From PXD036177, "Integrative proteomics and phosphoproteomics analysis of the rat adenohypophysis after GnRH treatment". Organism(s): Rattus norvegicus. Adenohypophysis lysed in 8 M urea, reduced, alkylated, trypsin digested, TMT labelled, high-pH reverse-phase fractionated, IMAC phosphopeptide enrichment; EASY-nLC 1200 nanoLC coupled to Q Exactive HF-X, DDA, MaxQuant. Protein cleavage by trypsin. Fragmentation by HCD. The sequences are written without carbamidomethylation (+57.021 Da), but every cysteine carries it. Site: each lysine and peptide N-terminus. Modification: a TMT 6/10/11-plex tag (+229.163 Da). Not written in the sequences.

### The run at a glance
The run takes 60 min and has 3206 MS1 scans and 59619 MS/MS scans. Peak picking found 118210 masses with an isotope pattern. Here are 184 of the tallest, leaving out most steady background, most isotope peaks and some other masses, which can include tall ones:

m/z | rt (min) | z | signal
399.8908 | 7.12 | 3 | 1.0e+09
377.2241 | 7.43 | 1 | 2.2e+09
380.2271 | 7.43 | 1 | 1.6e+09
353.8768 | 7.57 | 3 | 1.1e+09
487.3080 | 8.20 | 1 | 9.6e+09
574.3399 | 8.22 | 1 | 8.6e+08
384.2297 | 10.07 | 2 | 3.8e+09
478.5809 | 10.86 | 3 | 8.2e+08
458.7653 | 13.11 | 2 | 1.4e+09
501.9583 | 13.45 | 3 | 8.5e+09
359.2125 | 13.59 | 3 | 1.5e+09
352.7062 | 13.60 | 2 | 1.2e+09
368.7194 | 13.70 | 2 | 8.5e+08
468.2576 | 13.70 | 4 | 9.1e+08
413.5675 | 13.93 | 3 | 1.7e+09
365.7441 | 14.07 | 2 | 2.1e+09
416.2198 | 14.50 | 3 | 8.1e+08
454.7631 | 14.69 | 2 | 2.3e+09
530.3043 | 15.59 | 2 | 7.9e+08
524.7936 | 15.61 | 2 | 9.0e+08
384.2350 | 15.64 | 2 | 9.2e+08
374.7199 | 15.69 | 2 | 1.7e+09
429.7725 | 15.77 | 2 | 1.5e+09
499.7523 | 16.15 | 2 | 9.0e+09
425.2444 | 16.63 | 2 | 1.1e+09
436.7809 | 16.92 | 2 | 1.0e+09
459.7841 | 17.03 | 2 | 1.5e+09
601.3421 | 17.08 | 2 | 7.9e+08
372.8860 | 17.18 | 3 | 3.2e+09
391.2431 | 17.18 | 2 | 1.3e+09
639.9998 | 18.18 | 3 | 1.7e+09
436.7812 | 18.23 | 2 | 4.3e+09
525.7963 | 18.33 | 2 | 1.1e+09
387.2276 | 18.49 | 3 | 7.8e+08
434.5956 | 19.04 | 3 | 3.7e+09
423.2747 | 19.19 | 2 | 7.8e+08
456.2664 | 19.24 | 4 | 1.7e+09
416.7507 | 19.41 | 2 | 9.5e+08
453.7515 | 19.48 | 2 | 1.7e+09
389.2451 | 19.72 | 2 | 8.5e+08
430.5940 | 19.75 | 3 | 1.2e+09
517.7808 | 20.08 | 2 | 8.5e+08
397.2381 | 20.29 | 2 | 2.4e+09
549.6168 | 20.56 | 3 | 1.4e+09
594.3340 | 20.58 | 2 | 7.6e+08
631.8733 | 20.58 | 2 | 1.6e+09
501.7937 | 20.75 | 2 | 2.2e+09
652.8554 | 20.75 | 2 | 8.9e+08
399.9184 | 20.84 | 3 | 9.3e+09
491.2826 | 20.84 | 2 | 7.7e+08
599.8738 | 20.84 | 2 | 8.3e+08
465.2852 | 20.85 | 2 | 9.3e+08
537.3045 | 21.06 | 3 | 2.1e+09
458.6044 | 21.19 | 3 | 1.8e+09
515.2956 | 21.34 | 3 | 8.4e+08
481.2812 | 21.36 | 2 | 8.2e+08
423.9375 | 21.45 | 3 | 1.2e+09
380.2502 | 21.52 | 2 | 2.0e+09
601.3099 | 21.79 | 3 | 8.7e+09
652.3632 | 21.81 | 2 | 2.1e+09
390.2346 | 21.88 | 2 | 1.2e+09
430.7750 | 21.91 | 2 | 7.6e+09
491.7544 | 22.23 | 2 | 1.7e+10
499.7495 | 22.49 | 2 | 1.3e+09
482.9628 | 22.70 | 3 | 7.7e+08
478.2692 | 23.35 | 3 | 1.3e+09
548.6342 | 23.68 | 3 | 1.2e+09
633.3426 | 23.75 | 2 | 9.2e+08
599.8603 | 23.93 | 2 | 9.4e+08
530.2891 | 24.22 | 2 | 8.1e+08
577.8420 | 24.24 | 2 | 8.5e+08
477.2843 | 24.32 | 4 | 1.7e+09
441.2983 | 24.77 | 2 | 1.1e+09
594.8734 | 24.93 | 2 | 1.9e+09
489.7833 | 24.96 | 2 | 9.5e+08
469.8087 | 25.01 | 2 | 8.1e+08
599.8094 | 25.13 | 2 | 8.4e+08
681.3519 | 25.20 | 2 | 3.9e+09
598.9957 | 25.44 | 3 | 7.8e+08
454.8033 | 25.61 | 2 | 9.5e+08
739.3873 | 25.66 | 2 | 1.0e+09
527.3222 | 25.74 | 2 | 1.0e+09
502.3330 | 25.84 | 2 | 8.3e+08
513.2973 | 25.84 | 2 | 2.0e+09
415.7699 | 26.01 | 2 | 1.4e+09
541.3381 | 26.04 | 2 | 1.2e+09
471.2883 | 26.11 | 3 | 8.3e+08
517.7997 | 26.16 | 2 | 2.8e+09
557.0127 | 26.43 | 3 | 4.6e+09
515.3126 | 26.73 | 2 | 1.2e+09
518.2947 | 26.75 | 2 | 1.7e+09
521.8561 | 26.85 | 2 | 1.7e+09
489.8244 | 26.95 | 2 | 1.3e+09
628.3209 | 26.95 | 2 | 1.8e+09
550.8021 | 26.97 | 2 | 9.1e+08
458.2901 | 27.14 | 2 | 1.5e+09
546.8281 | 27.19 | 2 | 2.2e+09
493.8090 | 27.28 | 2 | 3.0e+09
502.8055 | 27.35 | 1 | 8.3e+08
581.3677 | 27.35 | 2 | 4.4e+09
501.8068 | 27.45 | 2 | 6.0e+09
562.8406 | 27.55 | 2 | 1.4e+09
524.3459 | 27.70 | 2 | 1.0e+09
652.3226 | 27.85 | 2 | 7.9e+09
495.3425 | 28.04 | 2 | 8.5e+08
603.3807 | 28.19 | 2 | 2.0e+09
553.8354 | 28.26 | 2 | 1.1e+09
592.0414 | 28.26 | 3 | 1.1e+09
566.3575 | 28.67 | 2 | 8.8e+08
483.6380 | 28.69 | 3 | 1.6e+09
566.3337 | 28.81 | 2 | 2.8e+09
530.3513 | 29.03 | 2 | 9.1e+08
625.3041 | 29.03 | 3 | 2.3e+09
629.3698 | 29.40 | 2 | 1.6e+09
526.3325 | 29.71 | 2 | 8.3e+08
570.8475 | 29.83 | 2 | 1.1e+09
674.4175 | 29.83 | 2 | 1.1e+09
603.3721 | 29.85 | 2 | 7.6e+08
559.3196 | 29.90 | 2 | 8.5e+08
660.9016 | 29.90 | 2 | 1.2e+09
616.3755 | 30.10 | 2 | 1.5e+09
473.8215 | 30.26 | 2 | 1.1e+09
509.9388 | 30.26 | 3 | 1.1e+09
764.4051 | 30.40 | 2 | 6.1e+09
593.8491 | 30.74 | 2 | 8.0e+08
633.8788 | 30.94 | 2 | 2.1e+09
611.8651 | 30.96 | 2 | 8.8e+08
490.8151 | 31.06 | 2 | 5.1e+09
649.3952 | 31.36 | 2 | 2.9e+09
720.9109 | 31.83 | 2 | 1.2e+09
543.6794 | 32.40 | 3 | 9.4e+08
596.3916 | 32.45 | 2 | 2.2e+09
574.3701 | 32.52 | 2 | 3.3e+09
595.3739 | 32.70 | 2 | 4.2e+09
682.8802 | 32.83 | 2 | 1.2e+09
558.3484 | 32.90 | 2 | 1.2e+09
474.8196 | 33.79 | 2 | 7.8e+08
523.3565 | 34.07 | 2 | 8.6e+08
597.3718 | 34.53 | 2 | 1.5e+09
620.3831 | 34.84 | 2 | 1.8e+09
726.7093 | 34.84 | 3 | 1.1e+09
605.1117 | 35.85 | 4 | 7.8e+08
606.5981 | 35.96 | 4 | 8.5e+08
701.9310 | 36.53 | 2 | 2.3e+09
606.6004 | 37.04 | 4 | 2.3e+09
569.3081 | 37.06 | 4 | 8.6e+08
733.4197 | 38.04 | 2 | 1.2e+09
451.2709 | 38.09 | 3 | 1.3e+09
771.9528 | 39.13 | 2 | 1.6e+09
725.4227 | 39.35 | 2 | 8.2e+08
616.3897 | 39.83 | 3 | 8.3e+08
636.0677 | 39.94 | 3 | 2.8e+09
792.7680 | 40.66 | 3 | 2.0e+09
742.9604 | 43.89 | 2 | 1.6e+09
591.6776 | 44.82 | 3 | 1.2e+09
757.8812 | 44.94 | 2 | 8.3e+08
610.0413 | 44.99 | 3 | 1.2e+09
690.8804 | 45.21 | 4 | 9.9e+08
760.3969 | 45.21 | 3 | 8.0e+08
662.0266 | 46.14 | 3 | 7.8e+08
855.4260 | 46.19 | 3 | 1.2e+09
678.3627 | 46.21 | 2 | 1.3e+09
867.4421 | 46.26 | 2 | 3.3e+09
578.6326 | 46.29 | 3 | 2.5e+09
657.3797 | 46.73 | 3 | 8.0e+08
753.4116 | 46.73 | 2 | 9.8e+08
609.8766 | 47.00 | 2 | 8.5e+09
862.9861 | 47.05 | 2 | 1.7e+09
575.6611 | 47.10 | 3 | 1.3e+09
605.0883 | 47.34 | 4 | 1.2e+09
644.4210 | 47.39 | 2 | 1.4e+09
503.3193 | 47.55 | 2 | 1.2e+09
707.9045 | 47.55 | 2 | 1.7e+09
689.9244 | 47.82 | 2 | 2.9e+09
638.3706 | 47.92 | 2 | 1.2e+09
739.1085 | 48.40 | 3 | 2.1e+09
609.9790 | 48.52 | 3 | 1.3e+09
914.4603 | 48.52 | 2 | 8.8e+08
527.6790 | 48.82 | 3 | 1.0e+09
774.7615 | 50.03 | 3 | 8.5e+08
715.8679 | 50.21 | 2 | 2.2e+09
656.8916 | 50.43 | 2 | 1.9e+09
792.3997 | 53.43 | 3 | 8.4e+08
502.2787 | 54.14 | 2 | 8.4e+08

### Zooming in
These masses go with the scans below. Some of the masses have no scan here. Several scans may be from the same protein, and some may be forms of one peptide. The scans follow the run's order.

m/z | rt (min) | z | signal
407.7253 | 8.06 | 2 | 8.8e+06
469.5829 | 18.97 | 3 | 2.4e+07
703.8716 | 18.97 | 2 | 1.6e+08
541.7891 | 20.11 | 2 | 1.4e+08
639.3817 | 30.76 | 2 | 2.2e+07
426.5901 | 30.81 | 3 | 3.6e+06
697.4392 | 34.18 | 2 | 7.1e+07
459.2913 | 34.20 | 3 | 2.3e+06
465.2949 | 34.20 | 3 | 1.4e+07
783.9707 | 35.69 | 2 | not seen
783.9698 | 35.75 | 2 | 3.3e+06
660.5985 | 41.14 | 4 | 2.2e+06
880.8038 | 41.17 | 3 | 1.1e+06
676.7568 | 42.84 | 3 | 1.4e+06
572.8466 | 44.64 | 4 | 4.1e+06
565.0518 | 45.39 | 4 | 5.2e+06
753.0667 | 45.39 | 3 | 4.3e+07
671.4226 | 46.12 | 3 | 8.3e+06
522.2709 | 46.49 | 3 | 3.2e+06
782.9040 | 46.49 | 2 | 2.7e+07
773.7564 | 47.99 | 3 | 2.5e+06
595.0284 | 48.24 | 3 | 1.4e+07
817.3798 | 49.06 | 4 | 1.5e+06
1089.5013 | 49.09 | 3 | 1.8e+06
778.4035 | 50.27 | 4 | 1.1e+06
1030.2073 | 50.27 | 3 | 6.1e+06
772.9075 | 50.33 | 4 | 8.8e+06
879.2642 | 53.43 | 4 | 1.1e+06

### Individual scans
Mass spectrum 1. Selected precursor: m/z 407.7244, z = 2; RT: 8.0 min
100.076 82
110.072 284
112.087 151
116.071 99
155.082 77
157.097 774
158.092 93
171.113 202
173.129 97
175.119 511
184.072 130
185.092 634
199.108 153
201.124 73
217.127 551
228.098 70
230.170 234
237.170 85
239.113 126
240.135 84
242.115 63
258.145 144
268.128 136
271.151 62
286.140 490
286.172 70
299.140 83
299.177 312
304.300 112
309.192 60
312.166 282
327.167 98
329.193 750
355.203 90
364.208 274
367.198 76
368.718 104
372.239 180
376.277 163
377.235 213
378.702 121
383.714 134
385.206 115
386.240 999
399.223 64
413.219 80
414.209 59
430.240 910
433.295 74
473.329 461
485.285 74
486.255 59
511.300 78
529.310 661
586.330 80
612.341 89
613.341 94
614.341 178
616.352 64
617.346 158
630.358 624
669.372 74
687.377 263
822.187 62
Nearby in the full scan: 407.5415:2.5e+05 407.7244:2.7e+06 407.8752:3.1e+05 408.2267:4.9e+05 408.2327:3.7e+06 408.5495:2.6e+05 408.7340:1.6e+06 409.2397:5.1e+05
Fragment ions: no ion series assigned
Interpretation: no confident match

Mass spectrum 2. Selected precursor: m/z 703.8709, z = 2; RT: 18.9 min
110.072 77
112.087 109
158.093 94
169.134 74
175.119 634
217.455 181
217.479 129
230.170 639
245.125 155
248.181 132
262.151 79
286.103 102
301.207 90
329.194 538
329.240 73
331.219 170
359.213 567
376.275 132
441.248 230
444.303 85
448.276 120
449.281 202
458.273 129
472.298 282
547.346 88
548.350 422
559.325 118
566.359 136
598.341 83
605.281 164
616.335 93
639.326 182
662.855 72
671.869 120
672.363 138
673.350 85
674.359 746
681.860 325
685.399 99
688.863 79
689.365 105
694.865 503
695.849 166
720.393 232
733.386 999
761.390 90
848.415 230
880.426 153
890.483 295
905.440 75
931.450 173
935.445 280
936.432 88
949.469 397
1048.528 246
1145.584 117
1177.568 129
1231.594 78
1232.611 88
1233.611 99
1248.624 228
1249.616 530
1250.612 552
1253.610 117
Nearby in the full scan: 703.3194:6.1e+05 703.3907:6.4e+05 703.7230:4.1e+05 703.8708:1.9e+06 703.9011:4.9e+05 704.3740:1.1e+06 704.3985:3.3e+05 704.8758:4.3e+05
Fragment ions: 175.12 y1, 262.15 y2, 458.27 y4, 733.39 y7, 935.45 y9, 1048.53 y10, 359.21 b1, 472.30 b2, 559.33 b3, 674.36 b4, 761.39 b5, 848.42 b6, 949.47 b7, 1145.58 b9, 158.09 y1-NH3, 245.13 y2-NH3, 441.25 y4-NH3, 931.45 b7-H2O, 331.22 a1, 444.30 a2, 694.87 precursor-H2O 2+, 112.09 imm R-NH3, 230.17 cleaved tag
Interpretation: EISDSSTPVSR
Match probability: 0.99
Lower-ranked matches: none in contention

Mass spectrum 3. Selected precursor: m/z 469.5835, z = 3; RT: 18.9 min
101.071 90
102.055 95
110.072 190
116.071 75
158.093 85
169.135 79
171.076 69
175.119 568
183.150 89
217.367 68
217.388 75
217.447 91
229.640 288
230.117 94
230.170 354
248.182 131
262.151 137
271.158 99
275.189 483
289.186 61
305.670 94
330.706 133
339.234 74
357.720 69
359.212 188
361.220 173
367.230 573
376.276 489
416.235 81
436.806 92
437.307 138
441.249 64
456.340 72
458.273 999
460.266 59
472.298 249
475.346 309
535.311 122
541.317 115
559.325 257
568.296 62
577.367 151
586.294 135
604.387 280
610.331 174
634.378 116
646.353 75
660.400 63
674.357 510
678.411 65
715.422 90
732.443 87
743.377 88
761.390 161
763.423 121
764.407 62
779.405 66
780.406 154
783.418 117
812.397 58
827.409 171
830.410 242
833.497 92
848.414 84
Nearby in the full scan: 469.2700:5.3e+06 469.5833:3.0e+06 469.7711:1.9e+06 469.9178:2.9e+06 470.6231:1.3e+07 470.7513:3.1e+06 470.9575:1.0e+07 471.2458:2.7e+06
Same neutral mass as scan 2, at another charge and at about the same time. The peaks in common include scan 2's b2, b3, b4, b5, b6, y1, y2 and y4.
Fragment ions: 175.12 y1, 262.15 y2, 361.22 y3, 458.27 y4, 229.64 y4 2+, 646.35 y6, 359.21 b1, 472.30 b2, 559.33 b3, 674.36 b4, 761.39 b5, 848.41 b6, 158.09 y1-NH3, 441.25 y4-NH3, 271.16 y5-H2O 2+, 541.32 b3-H2O, 743.38 b5-H2O, 830.41 b6-H2O, 102.06 imm E, 230.17 cleaved tag
Interpretation: EISDSSTPVSR
Match probability: 0.99
Lower-ranked matches: none in contention

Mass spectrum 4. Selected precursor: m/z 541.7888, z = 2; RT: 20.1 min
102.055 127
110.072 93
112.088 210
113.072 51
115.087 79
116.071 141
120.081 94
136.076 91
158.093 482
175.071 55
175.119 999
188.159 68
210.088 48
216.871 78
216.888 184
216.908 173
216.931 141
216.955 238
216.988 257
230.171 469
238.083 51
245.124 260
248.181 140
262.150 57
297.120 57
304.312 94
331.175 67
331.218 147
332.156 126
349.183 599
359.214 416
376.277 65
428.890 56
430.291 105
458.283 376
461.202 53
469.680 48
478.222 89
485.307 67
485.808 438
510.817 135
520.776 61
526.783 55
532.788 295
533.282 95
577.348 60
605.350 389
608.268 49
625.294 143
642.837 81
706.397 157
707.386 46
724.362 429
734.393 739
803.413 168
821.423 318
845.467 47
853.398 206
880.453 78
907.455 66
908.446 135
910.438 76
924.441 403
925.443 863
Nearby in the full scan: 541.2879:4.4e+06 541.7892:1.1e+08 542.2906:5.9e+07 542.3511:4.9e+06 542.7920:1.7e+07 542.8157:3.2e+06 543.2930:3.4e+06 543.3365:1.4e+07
Fragment ions: 175.12 y1, 262.15 y2, 349.18 y3, 478.22 y4, 625.29 y5, 724.36 y6, 359.21 b1, 458.28 b2, 605.35 b3, 734.39 b4, 821.42 b5, 158.09 y1-NH3, 245.12 y2-NH3, 331.18 y3-H2O, 332.16 y3-NH3, 461.20 y4-NH3, 608.27 y5-NH3, 803.41 b5-H2O, 331.22 a1, 430.29 a2, 577.35 a3, 706.40 a4, 532.79 precursor-H2O 2+, 175.07 internal-SS, 102.06 imm E, 112.09 imm R-NH3, 120.08 imm F, 230.17 cleaved tag
Interpretation: EVFESSR
Match probability: 0.99
Lower-ranked matches: none in contention

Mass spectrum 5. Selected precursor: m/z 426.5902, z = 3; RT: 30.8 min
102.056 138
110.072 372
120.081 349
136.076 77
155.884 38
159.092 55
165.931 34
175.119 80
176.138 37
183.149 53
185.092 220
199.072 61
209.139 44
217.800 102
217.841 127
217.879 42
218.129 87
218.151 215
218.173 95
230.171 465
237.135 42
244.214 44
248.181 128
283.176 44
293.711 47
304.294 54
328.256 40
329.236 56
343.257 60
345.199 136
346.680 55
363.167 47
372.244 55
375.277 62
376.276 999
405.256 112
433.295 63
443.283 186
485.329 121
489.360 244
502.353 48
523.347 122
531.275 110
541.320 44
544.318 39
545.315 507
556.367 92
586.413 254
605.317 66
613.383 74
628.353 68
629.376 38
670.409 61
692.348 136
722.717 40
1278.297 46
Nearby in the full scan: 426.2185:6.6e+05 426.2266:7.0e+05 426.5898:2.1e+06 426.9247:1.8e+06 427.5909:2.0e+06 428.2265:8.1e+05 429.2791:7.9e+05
Fragment ions: 376.28 y1, 489.36 y2, 586.41 y3, 293.71 y3 2+, 343.26 b1, 545.32 b3, 692.35 b4, 628.35 b4-CH4SO, 405.26 precursor-CH4SO 3+, 230.17 cleaved tag
Interpretation: LSDM[+15.9949]PLK
Match probability: 0.98
Lower-ranked matches: none in contention

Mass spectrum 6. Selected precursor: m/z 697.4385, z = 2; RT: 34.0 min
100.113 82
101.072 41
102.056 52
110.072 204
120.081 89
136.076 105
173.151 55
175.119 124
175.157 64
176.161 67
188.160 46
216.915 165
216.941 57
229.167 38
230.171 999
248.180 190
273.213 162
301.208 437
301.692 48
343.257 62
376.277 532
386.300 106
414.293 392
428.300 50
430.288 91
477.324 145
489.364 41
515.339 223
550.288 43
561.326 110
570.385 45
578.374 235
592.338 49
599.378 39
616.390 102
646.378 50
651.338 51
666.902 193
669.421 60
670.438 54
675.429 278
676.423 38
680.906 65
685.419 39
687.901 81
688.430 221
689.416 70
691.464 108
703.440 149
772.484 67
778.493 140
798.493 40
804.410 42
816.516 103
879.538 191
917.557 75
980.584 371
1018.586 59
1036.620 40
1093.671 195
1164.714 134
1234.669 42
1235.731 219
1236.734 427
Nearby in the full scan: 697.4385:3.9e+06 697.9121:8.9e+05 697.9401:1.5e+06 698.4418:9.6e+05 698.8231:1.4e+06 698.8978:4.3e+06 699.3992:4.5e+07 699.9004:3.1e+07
Fragment ions: 376.28 y1, 477.32 y2, 578.37 y3, 691.46 y4, 778.49 y5, 879.54 y6, 980.58 y7, 1093.67 y8, 301.21 b1, 414.29 b2, 515.34 b3, 616.39 b4, 816.52 b6, 917.56 b7, 685.42 b5-H2O, 798.49 b6-H2O, 273.21 a1, 386.30 a2, 688.43 precursor-H2O 2+, 230.17 cleaved tag
Interpretation: AITTSLTTK
Match probability: 0.99
Lower-ranked matches: none in contention

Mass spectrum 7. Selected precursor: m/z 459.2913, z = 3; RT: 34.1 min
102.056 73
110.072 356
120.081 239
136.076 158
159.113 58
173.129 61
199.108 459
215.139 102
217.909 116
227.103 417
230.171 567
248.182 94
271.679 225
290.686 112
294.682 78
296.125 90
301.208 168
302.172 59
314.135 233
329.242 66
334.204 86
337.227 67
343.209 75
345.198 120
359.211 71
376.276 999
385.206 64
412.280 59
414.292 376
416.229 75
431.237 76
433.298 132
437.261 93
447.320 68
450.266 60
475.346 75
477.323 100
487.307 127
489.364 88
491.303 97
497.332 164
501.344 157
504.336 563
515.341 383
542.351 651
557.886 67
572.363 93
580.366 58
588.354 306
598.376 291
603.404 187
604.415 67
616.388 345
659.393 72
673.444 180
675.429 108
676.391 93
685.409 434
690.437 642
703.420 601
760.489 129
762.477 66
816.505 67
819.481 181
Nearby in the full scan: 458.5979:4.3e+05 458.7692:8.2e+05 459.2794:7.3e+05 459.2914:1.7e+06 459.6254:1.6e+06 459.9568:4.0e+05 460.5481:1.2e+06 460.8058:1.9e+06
Relative to scan 6, this peptide measures about 18.01 Da lighter. The peaks in common include that scan's b1, b2, b3, b4, b6, y1 and y2. Moved by the same mass: that scan's y4 to 673.44.
Fragment ions: 376.28 y1, 477.32 y2, 673.44 y4, 337.23 y4 2+, 301.21 b1, 414.29 b2, 515.34 b3, 616.39 b4, 703.42 b5, 816.51 b6, 542.35 y3-H2O, 271.68 y3-H2O 2+, 497.33 b3-H2O, 598.38 b4-H2O, 685.41 b5-H2O, 675.43 a5, 215.14 internal-IT, 302.17 internal-TSL, 385.21 internal-TSLT[-18.0106], 230.17 cleaved tag
Interpretation: AITTSLT[-18.0106]TK
Match probability: 0.85
Lower-ranked matches: AITTSLTT[-18.0106]K (confidence 0.05)
Same sequence; the site is what is uncertain.

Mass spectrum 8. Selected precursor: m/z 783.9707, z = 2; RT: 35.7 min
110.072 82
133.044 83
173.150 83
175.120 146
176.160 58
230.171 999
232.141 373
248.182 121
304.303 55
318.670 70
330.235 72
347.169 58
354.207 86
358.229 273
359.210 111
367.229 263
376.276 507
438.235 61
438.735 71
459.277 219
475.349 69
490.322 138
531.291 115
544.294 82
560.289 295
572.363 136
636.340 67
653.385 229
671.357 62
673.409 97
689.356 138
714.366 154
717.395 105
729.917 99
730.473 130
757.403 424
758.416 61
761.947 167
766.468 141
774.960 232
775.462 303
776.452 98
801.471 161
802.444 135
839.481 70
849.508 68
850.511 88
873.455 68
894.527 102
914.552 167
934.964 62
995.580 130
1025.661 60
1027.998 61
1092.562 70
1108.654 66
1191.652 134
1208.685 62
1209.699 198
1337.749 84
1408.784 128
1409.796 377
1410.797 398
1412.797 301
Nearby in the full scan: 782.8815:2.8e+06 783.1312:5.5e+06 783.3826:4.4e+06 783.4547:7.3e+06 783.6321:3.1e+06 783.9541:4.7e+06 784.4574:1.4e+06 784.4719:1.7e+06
Fragment ions: 376.28 y1, 490.32 y2, 653.39 y3, 766.47 y4, 894.53 y5, 995.58 y6, 1108.65 y7, 1209.70 y8, 358.23 b1, 459.28 b2, 572.36 b3, 673.41 b4, 801.47 b5, 914.55 b6, 1191.65 b8, 330.24 a1, 774.96 precursor-H2O 2+, 775.46 precursor-NH3 2+, 230.17 cleaved tag
Interpretation: QTLTQIYNK
Match probability: 0.99
Lower-ranked matches: none in contention

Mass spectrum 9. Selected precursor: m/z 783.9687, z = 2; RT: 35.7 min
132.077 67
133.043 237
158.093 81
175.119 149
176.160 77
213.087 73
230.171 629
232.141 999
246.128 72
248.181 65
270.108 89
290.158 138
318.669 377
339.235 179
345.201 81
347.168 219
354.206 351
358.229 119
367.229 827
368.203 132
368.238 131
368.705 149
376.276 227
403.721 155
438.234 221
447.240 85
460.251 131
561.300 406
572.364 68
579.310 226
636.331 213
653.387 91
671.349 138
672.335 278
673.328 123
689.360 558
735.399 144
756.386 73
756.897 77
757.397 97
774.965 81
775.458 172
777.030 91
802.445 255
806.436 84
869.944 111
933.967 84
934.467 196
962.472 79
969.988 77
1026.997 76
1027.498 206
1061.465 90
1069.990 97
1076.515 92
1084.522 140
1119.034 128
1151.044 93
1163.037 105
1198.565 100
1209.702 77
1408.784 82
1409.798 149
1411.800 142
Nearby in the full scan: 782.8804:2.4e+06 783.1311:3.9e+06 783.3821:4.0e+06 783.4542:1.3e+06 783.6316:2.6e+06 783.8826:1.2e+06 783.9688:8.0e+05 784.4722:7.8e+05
Fragment ions: no ion series assigned
Interpretation: unidentified

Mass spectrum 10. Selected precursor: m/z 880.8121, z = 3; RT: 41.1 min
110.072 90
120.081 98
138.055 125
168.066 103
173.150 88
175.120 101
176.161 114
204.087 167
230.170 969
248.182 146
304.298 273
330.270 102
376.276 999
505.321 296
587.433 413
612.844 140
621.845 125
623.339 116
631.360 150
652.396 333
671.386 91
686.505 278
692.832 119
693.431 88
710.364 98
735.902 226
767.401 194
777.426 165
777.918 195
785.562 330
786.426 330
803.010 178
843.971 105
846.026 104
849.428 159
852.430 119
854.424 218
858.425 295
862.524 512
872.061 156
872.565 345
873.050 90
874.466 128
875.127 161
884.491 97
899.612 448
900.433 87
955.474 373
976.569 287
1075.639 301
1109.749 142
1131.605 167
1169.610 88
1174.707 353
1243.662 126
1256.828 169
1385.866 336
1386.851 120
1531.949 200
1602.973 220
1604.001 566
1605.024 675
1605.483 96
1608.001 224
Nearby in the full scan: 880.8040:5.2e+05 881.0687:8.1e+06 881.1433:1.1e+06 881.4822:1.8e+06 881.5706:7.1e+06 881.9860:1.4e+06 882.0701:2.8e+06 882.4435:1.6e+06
Fragment ions: 376.28 y1, 623.34 y3, 710.36 y4, 767.40 y5, 854.42 y6, 955.47 y7, 1169.61 y9, 587.43 b1, 621.85 b6 2+, 671.39 b7 2+, 735.90 b8 2+, 786.43 b9 2+, 612.84 b6-H2O 2+, 777.43 b9-H2O 2+, 777.92 b9-NH3 2+, 884.49 b11-H2O 2+, 874.47 precursor-H2O 3+, 120.08 imm F, 230.17 cleaved tag
Interpretation: KEDFYTVETITSGSSCK selected as M+1
Match probability: 0.90
Lower-ranked matches: none in contention

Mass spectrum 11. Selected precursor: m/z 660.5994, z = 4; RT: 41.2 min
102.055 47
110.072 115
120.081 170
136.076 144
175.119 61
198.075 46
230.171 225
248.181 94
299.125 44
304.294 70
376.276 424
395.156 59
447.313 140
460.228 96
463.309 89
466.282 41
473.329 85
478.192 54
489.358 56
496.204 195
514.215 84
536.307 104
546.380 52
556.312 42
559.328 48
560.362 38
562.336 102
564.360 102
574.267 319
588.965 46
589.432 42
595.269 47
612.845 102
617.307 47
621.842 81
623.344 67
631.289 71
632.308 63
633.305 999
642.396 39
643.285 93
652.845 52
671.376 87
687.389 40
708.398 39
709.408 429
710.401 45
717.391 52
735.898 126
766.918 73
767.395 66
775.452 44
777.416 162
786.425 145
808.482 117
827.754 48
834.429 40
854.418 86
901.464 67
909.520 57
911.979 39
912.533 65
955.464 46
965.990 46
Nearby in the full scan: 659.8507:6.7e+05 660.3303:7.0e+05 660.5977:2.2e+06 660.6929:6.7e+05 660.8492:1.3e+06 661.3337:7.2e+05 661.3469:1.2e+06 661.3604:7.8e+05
Fragment ions: 376.28 y1, 536.31 y2, 623.34 y3, 767.40 y5, 854.42 y6, 955.46 y7, 621.84 b6 2+, 671.38 b7 2+, 735.90 b8 2+, 786.43 b9 2+, 612.85 b6-H2O 2+, 777.42 b9-H2O 2+, 102.06 imm E, 120.08 imm F, 136.08 imm Y, 230.17 cleaved tag
Interpretation: KEDFYTVETITSGSSCK
Match probability: 0.90
Lower-ranked matches: none in contention

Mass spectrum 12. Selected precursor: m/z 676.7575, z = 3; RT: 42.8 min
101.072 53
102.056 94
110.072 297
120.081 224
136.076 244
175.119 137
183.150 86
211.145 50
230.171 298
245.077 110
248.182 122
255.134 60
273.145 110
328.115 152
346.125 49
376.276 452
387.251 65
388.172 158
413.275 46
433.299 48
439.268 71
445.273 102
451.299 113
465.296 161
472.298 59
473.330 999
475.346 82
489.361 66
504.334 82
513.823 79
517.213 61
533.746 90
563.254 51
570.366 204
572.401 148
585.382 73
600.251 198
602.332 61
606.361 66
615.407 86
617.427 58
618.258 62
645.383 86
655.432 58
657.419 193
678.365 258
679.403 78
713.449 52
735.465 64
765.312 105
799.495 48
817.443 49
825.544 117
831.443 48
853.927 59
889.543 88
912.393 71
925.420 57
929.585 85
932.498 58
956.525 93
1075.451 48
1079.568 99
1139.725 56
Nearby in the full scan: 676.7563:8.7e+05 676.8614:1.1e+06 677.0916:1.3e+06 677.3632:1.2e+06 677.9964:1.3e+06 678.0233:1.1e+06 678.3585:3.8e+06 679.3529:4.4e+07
Fragment ions: 376.28 y1, 475.35 y2, 679.40 y4, 889.54 y6, 445.27 y6 2+, 387.25 b3 2+, 929.59 b5, 465.30 b5 2+, 513.82 b6 2+, 1139.73 b7, 570.37 b7 2+, 615.41 y4-CH4SO, 825.54 y6-CH4SO, 413.28 y6-CH4SO 2+, 230.17 cleaved tag
Interpretation: KADGVPLPIGM[+15.9949]VK
Match probability: 0.99
Lower-ranked matches: none in contention

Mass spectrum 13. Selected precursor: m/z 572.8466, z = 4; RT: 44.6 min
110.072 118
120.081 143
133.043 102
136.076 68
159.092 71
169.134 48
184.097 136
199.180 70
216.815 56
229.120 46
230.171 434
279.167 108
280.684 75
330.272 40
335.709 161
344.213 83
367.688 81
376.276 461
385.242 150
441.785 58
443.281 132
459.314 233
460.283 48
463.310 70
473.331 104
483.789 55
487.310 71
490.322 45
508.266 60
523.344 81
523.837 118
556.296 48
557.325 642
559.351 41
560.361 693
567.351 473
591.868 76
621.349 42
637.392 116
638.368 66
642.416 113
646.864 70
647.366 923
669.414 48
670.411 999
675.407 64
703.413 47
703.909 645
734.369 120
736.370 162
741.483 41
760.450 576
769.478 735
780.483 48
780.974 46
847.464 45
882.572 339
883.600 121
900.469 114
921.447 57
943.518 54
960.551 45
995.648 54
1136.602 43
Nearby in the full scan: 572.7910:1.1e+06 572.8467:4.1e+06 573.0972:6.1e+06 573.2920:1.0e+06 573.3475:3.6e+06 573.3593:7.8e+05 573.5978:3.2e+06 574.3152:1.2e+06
Fragment ions: 376.28 y1, 463.31 y2, 560.36 y3, 280.68 y3 2+, 459.31 y4 2+, 523.84 y5 2+, 567.35 y6 2+, 647.37 y7 2+, 703.91 y8 2+, 760.45 y9 2+, 344.21 b1, 443.28 b2, 557.33 b3, 670.41 b4, 769.48 b5, 995.65 b7, 638.37 y7-H2O 2+, 642.42 a4, 741.48 a5, 487.31 internal-EK, 734.37 internal-CSEK, 133.04 imm C(cam), 230.17 cleaved tag
Interpretation: NVNLVLLCSEKPSK
Match probability: 0.99
Lower-ranked matches: none in contention

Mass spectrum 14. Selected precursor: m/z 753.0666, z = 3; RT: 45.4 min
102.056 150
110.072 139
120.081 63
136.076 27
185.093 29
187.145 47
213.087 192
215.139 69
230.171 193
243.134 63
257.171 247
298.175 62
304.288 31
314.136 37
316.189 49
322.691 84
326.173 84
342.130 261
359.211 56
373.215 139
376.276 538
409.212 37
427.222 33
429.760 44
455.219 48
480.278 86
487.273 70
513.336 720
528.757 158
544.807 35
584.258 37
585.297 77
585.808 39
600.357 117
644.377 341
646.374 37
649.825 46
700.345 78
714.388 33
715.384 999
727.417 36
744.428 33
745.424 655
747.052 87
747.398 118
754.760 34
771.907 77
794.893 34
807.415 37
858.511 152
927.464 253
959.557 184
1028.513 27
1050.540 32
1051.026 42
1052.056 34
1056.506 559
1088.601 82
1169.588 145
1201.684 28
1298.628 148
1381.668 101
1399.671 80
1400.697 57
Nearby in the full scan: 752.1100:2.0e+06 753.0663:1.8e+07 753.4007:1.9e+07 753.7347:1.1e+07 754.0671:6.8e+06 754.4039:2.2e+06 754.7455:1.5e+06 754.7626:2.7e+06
Fragment ions: 376.28 y1, 513.34 y2, 257.17 y2 2+, 644.38 y3, 322.69 y3 2+, 745.42 y4, 373.22 y4 2+, 858.51 y5, 429.76 y5 2+, 959.56 y6, 480.28 y6 2+, 1088.60 y7, 544.81 y7 2+, 1201.68 y8, 771.91 y11 2+, 359.21 b1, 487.27 b2, 600.36 b3, 715.38 b4, 927.46 b6, 1056.51 b7, 1169.59 b8, 1298.63 b9, 1399.67 b10, 727.42 y4-H2O, 1381.67 b10-H2O, 1028.51 a7, 185.09 internal-DP-CO, 187.15 internal-TI-CO, 213.09 internal-DP, 215.14 internal-TI, 243.13 internal-EL, 298.18 internal-TIT-H2O, 316.19 internal-TIT, 326.17 internal-LDP, 342.13 internal-PDE, 584.26 internal-PDELE, 102.06 imm E, 110.07 imm H, 230.17 cleaved tag
Interpretation: EQLDPDELETITMHK
Match probability: 0.99
Lower-ranked matches: none in contention

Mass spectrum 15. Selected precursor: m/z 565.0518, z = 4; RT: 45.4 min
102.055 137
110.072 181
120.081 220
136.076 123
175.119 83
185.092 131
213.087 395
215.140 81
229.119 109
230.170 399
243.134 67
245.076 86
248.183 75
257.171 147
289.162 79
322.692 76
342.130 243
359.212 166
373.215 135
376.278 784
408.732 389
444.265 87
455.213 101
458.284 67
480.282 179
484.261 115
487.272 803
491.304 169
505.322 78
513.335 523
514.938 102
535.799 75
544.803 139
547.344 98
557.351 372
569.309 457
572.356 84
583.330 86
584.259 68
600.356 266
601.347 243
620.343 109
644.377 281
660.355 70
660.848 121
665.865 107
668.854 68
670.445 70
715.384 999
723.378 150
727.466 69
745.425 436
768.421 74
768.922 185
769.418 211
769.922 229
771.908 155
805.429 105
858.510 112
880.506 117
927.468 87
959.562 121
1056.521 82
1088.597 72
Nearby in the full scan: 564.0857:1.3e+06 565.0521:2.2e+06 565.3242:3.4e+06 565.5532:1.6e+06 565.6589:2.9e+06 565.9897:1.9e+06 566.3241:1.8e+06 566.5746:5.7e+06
The same neutral mass as scan 14, in a different charge state and at about the same time. Recurring here: scan 14's y4, y4 2+, y5, y6, y6 2+, y7, y7 2+ and y11 2+.
Fragment ions: 376.28 y1, 513.34 y2, 257.17 y2 2+, 644.38 y3, 322.69 y3 2+, 745.43 y4, 373.22 y4 2+, 858.51 y5, 959.56 y6, 480.28 y6 2+, 1088.60 y7, 544.80 y7 2+, 601.35 y8 2+, 665.87 y9 2+, 723.38 y10 2+, 771.91 y11 2+, 514.94 y11 3+, 359.21 b1, 487.27 b2, 600.36 b3, 715.38 b4, 927.47 b6, 535.80 y7-H2O 2+, 583.33 b3-NH3, 572.36 a3, 185.09 internal-DP-CO, 213.09 internal-DP, 215.14 internal-TI, 229.12 internal-LD, 243.13 internal-EL, 245.08 internal-DE, 342.13 internal-PDE, 455.21 internal-PDEL, 584.26 internal-PDELE, 102.06 imm E, 110.07 imm H, 230.17 cleaved tag
Interpretation: EQLDPDELETITMHK
Match probability: 0.99
Lower-ranked matches: none in contention

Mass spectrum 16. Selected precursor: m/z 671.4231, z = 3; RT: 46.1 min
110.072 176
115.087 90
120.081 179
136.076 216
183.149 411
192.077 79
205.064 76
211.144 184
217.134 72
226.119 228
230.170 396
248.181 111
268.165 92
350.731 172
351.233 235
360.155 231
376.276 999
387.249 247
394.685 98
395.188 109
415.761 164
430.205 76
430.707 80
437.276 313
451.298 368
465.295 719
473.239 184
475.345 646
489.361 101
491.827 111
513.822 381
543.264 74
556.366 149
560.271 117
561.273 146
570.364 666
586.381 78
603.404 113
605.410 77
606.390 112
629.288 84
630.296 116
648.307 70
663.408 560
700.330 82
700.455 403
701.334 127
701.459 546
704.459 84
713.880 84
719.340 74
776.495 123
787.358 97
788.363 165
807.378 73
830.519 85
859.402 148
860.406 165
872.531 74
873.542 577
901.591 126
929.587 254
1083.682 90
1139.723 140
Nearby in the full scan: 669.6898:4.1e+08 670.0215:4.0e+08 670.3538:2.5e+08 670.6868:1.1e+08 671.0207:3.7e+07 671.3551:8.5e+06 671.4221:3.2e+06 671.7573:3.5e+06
Relative to scan 12, this peptide measures about 16.00 Da lighter. Recurring here: scan 12's b3 2+, b5, b5 2+, b6 2+, b7, b7 2+, y1 and y2. Shifted by that mass, divided by the ion's charge: that scan's y4 to 663.41, y6 to 873.54, y6 2+ to 437.28.
Fragment ions: 376.28 y1, 475.35 y2, 606.39 y3, 663.41 y4, 776.50 y5, 873.54 y6, 437.28 y6 2+, 1083.68 y8, 387.25 b3 2+, 830.52 b4, 415.76 b4 2+, 929.59 b5, 465.30 b5 2+, 513.82 b6 2+, 1139.72 b7, 570.36 b7 2+, 901.59 a5, 183.15 internal-PL-CO, 211.14 internal-PL, 268.17 internal-PIG, 230.17 cleaved tag
Interpretation: KADGVPLPIGMVK
Match probability: 0.99
Lower-ranked matches: none in contention

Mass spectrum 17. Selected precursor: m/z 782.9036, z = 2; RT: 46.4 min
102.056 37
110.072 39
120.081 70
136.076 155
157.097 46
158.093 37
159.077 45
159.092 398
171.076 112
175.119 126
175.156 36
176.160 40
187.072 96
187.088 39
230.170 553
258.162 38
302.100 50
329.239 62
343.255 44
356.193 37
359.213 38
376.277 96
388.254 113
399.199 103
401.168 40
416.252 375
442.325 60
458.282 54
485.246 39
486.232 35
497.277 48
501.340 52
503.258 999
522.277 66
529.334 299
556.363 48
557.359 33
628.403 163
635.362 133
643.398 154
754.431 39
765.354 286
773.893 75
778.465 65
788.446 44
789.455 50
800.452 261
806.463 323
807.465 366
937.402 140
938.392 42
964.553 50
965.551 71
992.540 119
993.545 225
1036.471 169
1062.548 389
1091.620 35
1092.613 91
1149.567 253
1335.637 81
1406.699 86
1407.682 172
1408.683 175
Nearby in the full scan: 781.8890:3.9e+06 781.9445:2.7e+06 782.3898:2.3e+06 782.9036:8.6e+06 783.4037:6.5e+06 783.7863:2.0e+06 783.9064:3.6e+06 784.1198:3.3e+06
Fragment ions: 175.12 y1, 503.26 y5, 765.35 y7, 937.40 y9, 1036.47 y10, 416.25 b1, 529.33 b2, 628.40 b3, 800.45 b5, 1062.55 b7, 158.09 y1-NH3, 399.20 y4-NH3, 485.25 y5-H2O, 486.23 y5-NH3, 388.25 a1, 501.34 a2, 773.89 precursor-H2O 2+, 157.10 internal-VG, 120.08 imm F, 159.09 imm W, 230.17 cleaved tag
Interpretation: WIVGDFDSPSGR
Match probability: 0.99
Lower-ranked matches: none in contention

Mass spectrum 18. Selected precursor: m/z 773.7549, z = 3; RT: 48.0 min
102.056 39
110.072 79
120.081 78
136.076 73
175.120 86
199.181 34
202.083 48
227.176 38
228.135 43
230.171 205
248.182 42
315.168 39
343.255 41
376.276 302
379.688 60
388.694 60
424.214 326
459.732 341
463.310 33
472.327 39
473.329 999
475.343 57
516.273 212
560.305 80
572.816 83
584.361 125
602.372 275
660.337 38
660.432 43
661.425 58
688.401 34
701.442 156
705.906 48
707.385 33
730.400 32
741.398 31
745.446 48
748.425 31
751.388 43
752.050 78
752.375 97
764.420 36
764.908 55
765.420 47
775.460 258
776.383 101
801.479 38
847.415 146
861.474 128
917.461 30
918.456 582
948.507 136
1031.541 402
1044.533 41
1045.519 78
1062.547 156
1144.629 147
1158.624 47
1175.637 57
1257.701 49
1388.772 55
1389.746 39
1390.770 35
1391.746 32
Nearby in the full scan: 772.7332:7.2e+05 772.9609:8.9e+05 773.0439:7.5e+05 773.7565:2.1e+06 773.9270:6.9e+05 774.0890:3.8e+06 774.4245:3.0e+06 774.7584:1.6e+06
Fragment ions: 376.28 y1, 473.33 y2, 602.37 y3, 701.44 y4, 861.47 y5, 948.51 y6, 1062.55 y7, 1175.64 y8, 560.31 b3, 776.38 b5, 847.42 b6, 918.46 b7, 1031.54 b8, 1144.63 b9, 1257.70 b10, 584.36 y3-H2O, 1044.53 y7-H2O, 1045.52 y7-NH3, 199.18 internal-II-CO, 202.08 internal-NS, 227.18 internal-II, 228.14 internal-LN, 315.17 internal-LNS, 102.06 imm E, 230.17 cleaved tag
Interpretation: CAVSEAAIILNSCVEPK
Match probability: 0.99
Lower-ranked matches: none in contention

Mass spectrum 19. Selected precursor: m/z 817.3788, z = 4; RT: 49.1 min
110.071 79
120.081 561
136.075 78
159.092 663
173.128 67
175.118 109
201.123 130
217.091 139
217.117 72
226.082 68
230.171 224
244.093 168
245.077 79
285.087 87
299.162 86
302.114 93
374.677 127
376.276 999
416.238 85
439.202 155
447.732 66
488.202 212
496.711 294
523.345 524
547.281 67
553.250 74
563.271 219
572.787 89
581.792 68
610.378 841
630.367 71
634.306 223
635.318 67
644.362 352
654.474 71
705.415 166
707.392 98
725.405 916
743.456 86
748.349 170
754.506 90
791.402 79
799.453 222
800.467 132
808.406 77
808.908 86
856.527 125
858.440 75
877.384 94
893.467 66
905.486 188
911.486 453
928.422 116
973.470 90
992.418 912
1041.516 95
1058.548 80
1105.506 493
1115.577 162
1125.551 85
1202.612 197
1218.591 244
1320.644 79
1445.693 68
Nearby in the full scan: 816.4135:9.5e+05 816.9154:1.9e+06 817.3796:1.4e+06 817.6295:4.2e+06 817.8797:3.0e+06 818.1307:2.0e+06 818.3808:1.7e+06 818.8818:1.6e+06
Fragment ions: 376.28 y1, 523.35 y2, 610.38 y3, 725.41 y4, 911.49 y5, 1058.55 y6, 1115.58 y7, 1202.61 y8, 1445.69 y10, 416.24 b2, 563.27 b3, 634.31 b4, 748.35 b5, 877.38 b6, 992.42 b7, 1105.51 b8, 1218.59 b9, 707.39 y4-H2O, 893.47 y5-H2O, 447.73 y5-NH3 2+, 1041.52 y6-NH3, 928.42 b7-CH4SO, 173.13 internal-LS-CO, 201.12 internal-LS, 226.08 internal-NE-H2O, 244.09 internal-NE, 245.08 internal-ED, 302.11 internal-WD, 120.08 imm F, 159.09 imm W, 230.17 cleaved tag
Interpretation: ADM[+15.9949]ANEDLLSDGTNENESGFWDSFK
Match probability: 0.99
Lower-ranked matches: none in contention

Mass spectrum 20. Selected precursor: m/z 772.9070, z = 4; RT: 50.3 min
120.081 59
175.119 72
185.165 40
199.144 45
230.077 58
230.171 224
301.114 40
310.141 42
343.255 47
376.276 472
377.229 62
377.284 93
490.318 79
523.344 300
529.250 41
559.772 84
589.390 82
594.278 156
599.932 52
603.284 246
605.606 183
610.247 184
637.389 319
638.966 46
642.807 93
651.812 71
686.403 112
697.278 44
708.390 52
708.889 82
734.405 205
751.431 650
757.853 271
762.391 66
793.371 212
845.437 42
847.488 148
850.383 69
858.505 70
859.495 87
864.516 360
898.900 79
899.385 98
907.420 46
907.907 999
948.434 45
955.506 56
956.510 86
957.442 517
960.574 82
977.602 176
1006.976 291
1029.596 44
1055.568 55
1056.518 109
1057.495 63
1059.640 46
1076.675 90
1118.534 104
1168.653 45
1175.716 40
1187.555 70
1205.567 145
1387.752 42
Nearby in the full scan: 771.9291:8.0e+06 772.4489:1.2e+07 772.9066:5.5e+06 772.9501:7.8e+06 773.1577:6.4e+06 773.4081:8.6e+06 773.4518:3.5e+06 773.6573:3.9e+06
Fragment ions: 376.28 y1, 523.34 y2, 637.39 y3, 751.43 y4, 864.52 y5, 977.60 y6, 1076.68 y7, 343.26 b1, 845.44 b5, 1118.53 b8, 559.77 b8 2+, 1205.57 b9, 603.28 b9 2+, 651.81 b10 2+, 757.85 b12 2+, 793.37 b13 2+, 907.91 b15 2+, 957.44 b16 2+, 1006.98 b17 2+, 1056.52 b18 2+, 734.41 y4-NH3, 847.49 y5-NH3, 960.57 y6-NH3, 1059.64 y7-NH3, 1187.56 b9-H2O, 594.28 b9-H2O 2+, 642.81 b10-H2O 2+, 898.90 b15-H2O 2+, 948.43 b16-H2O 2+, 199.14 internal-VV, 230.08 internal-ND, 301.11 internal-DAN, 310.14 internal-PPD, 610.25 internal-PPDAND, 120.08 imm F, 230.17 cleaved tag
Interpretation: IYSHDGTDSPPDANDVVVILNNFK
Match probability: 0.99
Lower-ranked matches: none in contention

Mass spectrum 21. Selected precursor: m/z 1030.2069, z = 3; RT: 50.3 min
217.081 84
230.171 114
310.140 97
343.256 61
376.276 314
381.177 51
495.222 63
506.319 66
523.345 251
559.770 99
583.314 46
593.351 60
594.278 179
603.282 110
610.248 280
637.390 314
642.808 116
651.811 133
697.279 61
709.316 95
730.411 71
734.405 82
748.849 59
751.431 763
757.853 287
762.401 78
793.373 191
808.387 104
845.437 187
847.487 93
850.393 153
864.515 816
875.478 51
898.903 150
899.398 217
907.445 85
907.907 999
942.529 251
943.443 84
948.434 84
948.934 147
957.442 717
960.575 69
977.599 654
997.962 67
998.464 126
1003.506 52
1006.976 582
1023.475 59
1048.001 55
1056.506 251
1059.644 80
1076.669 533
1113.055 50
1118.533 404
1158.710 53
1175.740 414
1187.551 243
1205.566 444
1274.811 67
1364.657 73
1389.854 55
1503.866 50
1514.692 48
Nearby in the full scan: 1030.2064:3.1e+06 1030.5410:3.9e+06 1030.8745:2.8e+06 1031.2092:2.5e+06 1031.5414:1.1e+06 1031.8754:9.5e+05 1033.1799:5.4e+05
Same neutral mass as scan 20, in a different charge state and at about the same time. Shared peaks include scan 20's b18 2+, y1, y2, y3, y4, y5, y6 and y7.
Fragment ions: 376.28 y1, 523.35 y2, 637.39 y3, 751.43 y4, 864.52 y5, 977.60 y6, 1076.67 y7, 1175.74 y8, 1274.81 y9, 1503.87 y11, 942.53 y15 2+, 343.26 b1, 506.32 b2, 593.35 b3, 730.41 b4, 845.44 b5, 1003.51 b7, 1118.53 b8, 559.77 b8 2+, 1205.57 b9, 603.28 b9 2+, 651.81 b10 2+, 1514.69 b12, 757.85 b12 2+, 793.37 b13 2+, 850.39 b14 2+, 907.91 b15 2+, 957.44 b16 2+, 1006.98 b17 2+, 1056.51 b18 2+, 1113.06 b19 2+, 734.41 y4-NH3, 847.49 y5-NH3, 960.58 y6-NH3, 1059.64 y7-NH3, 1158.71 y8-NH3, 1187.55 b9-H2O, 594.28 b9-H2O 2+, 642.81 b10-H2O 2+, 748.85 b12-H2O 2+, 898.90 b15-H2O 2+, 899.40 b15-NH3 2+, 948.43 b16-H2O 2+, 948.93 b16-NH3 2+, 997.96 b17-H2O 2+, 998.46 b17-NH3 2+, 1048.00 b18-NH3 2+, 217.08 internal-TD, 310.14 internal-PPD, 381.18 internal-PPDA, 495.22 internal-PPDAN, 610.25 internal-PPDAND, 230.17 cleaved tag
Interpretation: IYSHDGTDSPPDANDVVVILNNFK
Match probability: 0.99
Lower-ranked matches: none in contention

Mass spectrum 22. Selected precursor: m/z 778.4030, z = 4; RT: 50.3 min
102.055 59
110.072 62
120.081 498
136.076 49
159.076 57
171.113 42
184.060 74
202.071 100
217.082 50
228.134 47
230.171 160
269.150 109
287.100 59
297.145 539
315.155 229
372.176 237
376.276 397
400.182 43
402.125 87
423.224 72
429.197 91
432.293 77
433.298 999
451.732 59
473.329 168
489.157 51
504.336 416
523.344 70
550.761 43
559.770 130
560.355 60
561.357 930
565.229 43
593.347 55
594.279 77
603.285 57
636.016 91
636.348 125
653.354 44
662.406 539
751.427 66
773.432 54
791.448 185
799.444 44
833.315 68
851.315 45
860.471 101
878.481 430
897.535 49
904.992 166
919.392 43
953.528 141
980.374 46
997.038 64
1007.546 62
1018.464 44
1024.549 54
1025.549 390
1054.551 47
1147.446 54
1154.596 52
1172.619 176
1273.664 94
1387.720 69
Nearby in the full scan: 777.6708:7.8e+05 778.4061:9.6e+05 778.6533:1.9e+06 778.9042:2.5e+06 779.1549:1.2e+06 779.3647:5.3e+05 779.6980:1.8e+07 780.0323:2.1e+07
Fragment ions: 376.28 y1, 523.34 y2, 751.43 y4, 904.99 y14 2+, 953.53 y15 2+, 997.04 y16 2+, 1054.55 y17 2+, 593.35 b3, 423.22 b5 2+, 451.73 b6 2+, 559.77 b8 2+, 603.29 b9 2+, 550.76 b8-H2O 2+, 594.28 b9-H2O 2+, 110.07 imm H, 120.08 imm F, 136.08 imm Y, 230.17 cleaved tag
Interpretation: IYSHDGTDSPPDANDVVVILNNFK + a sodium ion in place of a proton (+21.982 Da) (site open)
Match probability: 0.40
Lower-ranked matches: none in contention

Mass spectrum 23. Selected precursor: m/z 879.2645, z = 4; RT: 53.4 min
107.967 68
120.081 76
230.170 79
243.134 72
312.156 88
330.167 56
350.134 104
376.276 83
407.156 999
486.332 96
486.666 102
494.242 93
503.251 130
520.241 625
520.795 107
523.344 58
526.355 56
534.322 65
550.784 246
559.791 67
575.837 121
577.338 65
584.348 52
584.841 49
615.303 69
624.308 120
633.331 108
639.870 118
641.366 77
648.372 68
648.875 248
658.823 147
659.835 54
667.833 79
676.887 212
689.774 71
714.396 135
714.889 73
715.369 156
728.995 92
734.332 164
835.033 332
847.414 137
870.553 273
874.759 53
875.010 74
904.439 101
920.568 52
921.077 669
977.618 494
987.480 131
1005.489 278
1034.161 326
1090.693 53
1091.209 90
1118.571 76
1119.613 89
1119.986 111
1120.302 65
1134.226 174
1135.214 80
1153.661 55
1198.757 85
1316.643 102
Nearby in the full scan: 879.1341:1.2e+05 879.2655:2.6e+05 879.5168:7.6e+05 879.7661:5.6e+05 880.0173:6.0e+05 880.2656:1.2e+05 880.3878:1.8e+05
Fragment ions: 376.28 y1, 523.34 y2, 729.00 y8 2+, 486.33 y8 3+, 835.03 y10 2+, 870.55 y11 2+, 921.08 y12 2+, 977.62 y13 2+, 1034.16 y14 2+, 689.77 y14 3+, 1090.69 y15 2+, 1134.23 y16 2+, 734.33 b4, 847.41 b5, 904.44 b6, 1005.49 b7, 1118.57 b8, 987.48 b7-H2O, 1316.64 b10-H2O, 874.76 precursor-H2O 4+, 875.01 precursor-NH3 4+, 243.13 internal-LE, 312.16 internal-LES-H2O, 330.17 internal-LES, 120.08 imm F, 230.17 cleaved tag, 486.67 y8 3+ 13C
Interpretation: QTCDLGTLESLLLTAPDRPKPLLFK
Match probability: 0.99
Lower-ranked matches: none in contention

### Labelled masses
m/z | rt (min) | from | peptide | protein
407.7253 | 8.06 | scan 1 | unknown | -
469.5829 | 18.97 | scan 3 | EISDSSTPVSR | Uggt1
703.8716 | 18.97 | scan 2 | EISDSSTPVSR | Uggt1
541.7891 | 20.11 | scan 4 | EVFESSR | Uggt1
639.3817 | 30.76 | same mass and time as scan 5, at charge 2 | LSDM[+15.9949]PLK | Uggt1
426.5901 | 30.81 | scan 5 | LSDM[+15.9949]PLK | Uggt1
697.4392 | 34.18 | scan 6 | AITTSLTTK | Uggt1
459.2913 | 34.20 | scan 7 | AITTSLT[-18.0106]TK (site uncertain) | Uggt1
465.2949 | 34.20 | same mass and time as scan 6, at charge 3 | AITTSLTTK | Uggt1
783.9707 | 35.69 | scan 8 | QTLTQIYNK | Uggt1
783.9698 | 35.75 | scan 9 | unknown | -
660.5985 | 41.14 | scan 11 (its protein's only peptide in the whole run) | KEDFYTVETITSGSSCK | Olfml2b (rests on one peptide)
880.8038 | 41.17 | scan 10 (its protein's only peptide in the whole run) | KEDFYTVETITSGSSCK selected as M+1 | Olfml2b (rests on one peptide)
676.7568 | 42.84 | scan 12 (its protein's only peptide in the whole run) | KADGVPLPIGM[+15.9949]VK | Icam1 (rests on one peptide)
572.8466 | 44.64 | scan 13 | NVNLVLLCSEKPSK | Zfr
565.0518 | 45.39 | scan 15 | EQLDPDELETITMHK | Uggt1
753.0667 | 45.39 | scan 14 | EQLDPDELETITMHK | Uggt1
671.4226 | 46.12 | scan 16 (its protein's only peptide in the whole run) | KADGVPLPIGMVK | Icam1 (rests on one peptide)
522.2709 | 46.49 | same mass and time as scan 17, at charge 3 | WIVGDFDSPSGR | Uggt1
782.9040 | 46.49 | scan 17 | WIVGDFDSPSGR | Uggt1
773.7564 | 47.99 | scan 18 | CAVSEAAIILNSCVEPK | Zfr
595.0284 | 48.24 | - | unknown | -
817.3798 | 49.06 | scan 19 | ADM[+15.9949]ANEDLLSDGTNENESGFWDSFK | Uggt1
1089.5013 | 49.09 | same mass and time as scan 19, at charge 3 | ADM[+15.9949]ANEDLLSDGTNENESGFWDSFK | Uggt1
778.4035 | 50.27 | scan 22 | IYSHDGTDSPPDANDVVVILNNFK + a sodium ion in place of a proton (+21.982 Da) (site open) (only a guess) | Uggt1, if the peptide is right
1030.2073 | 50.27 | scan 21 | IYSHDGTDSPPDANDVVVILNNFK | Uggt1
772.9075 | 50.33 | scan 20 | IYSHDGTDSPPDANDVVVILNNFK | Uggt1
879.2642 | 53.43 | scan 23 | QTCDLGTLESLLLTAPDRPKPLLFK | Uggt1

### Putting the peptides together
- Scans 2, 3, 4, 5, 6, 7, 8, 14, 15, 17, 19, 20, 21 and 23: 10 peptides of UDP-glucose:glycoprotein glucosyltransferase 1 (Uggt1, Q9JLA3). These scans cover residues 46-54, 157-181, 569-577, 644-658, 764-775, 802-812, 863-869, 1028-1034, 1178-1201 and 1213-1237 of its 1551 residues. Scan 22 may belong here too.
- Scans 13 and 18: 2 peptides of Zinc finger RNA-binding protein (Zfr, Q562A2). These scans cover residues 804-817 and 843-859 of its 1073 residues.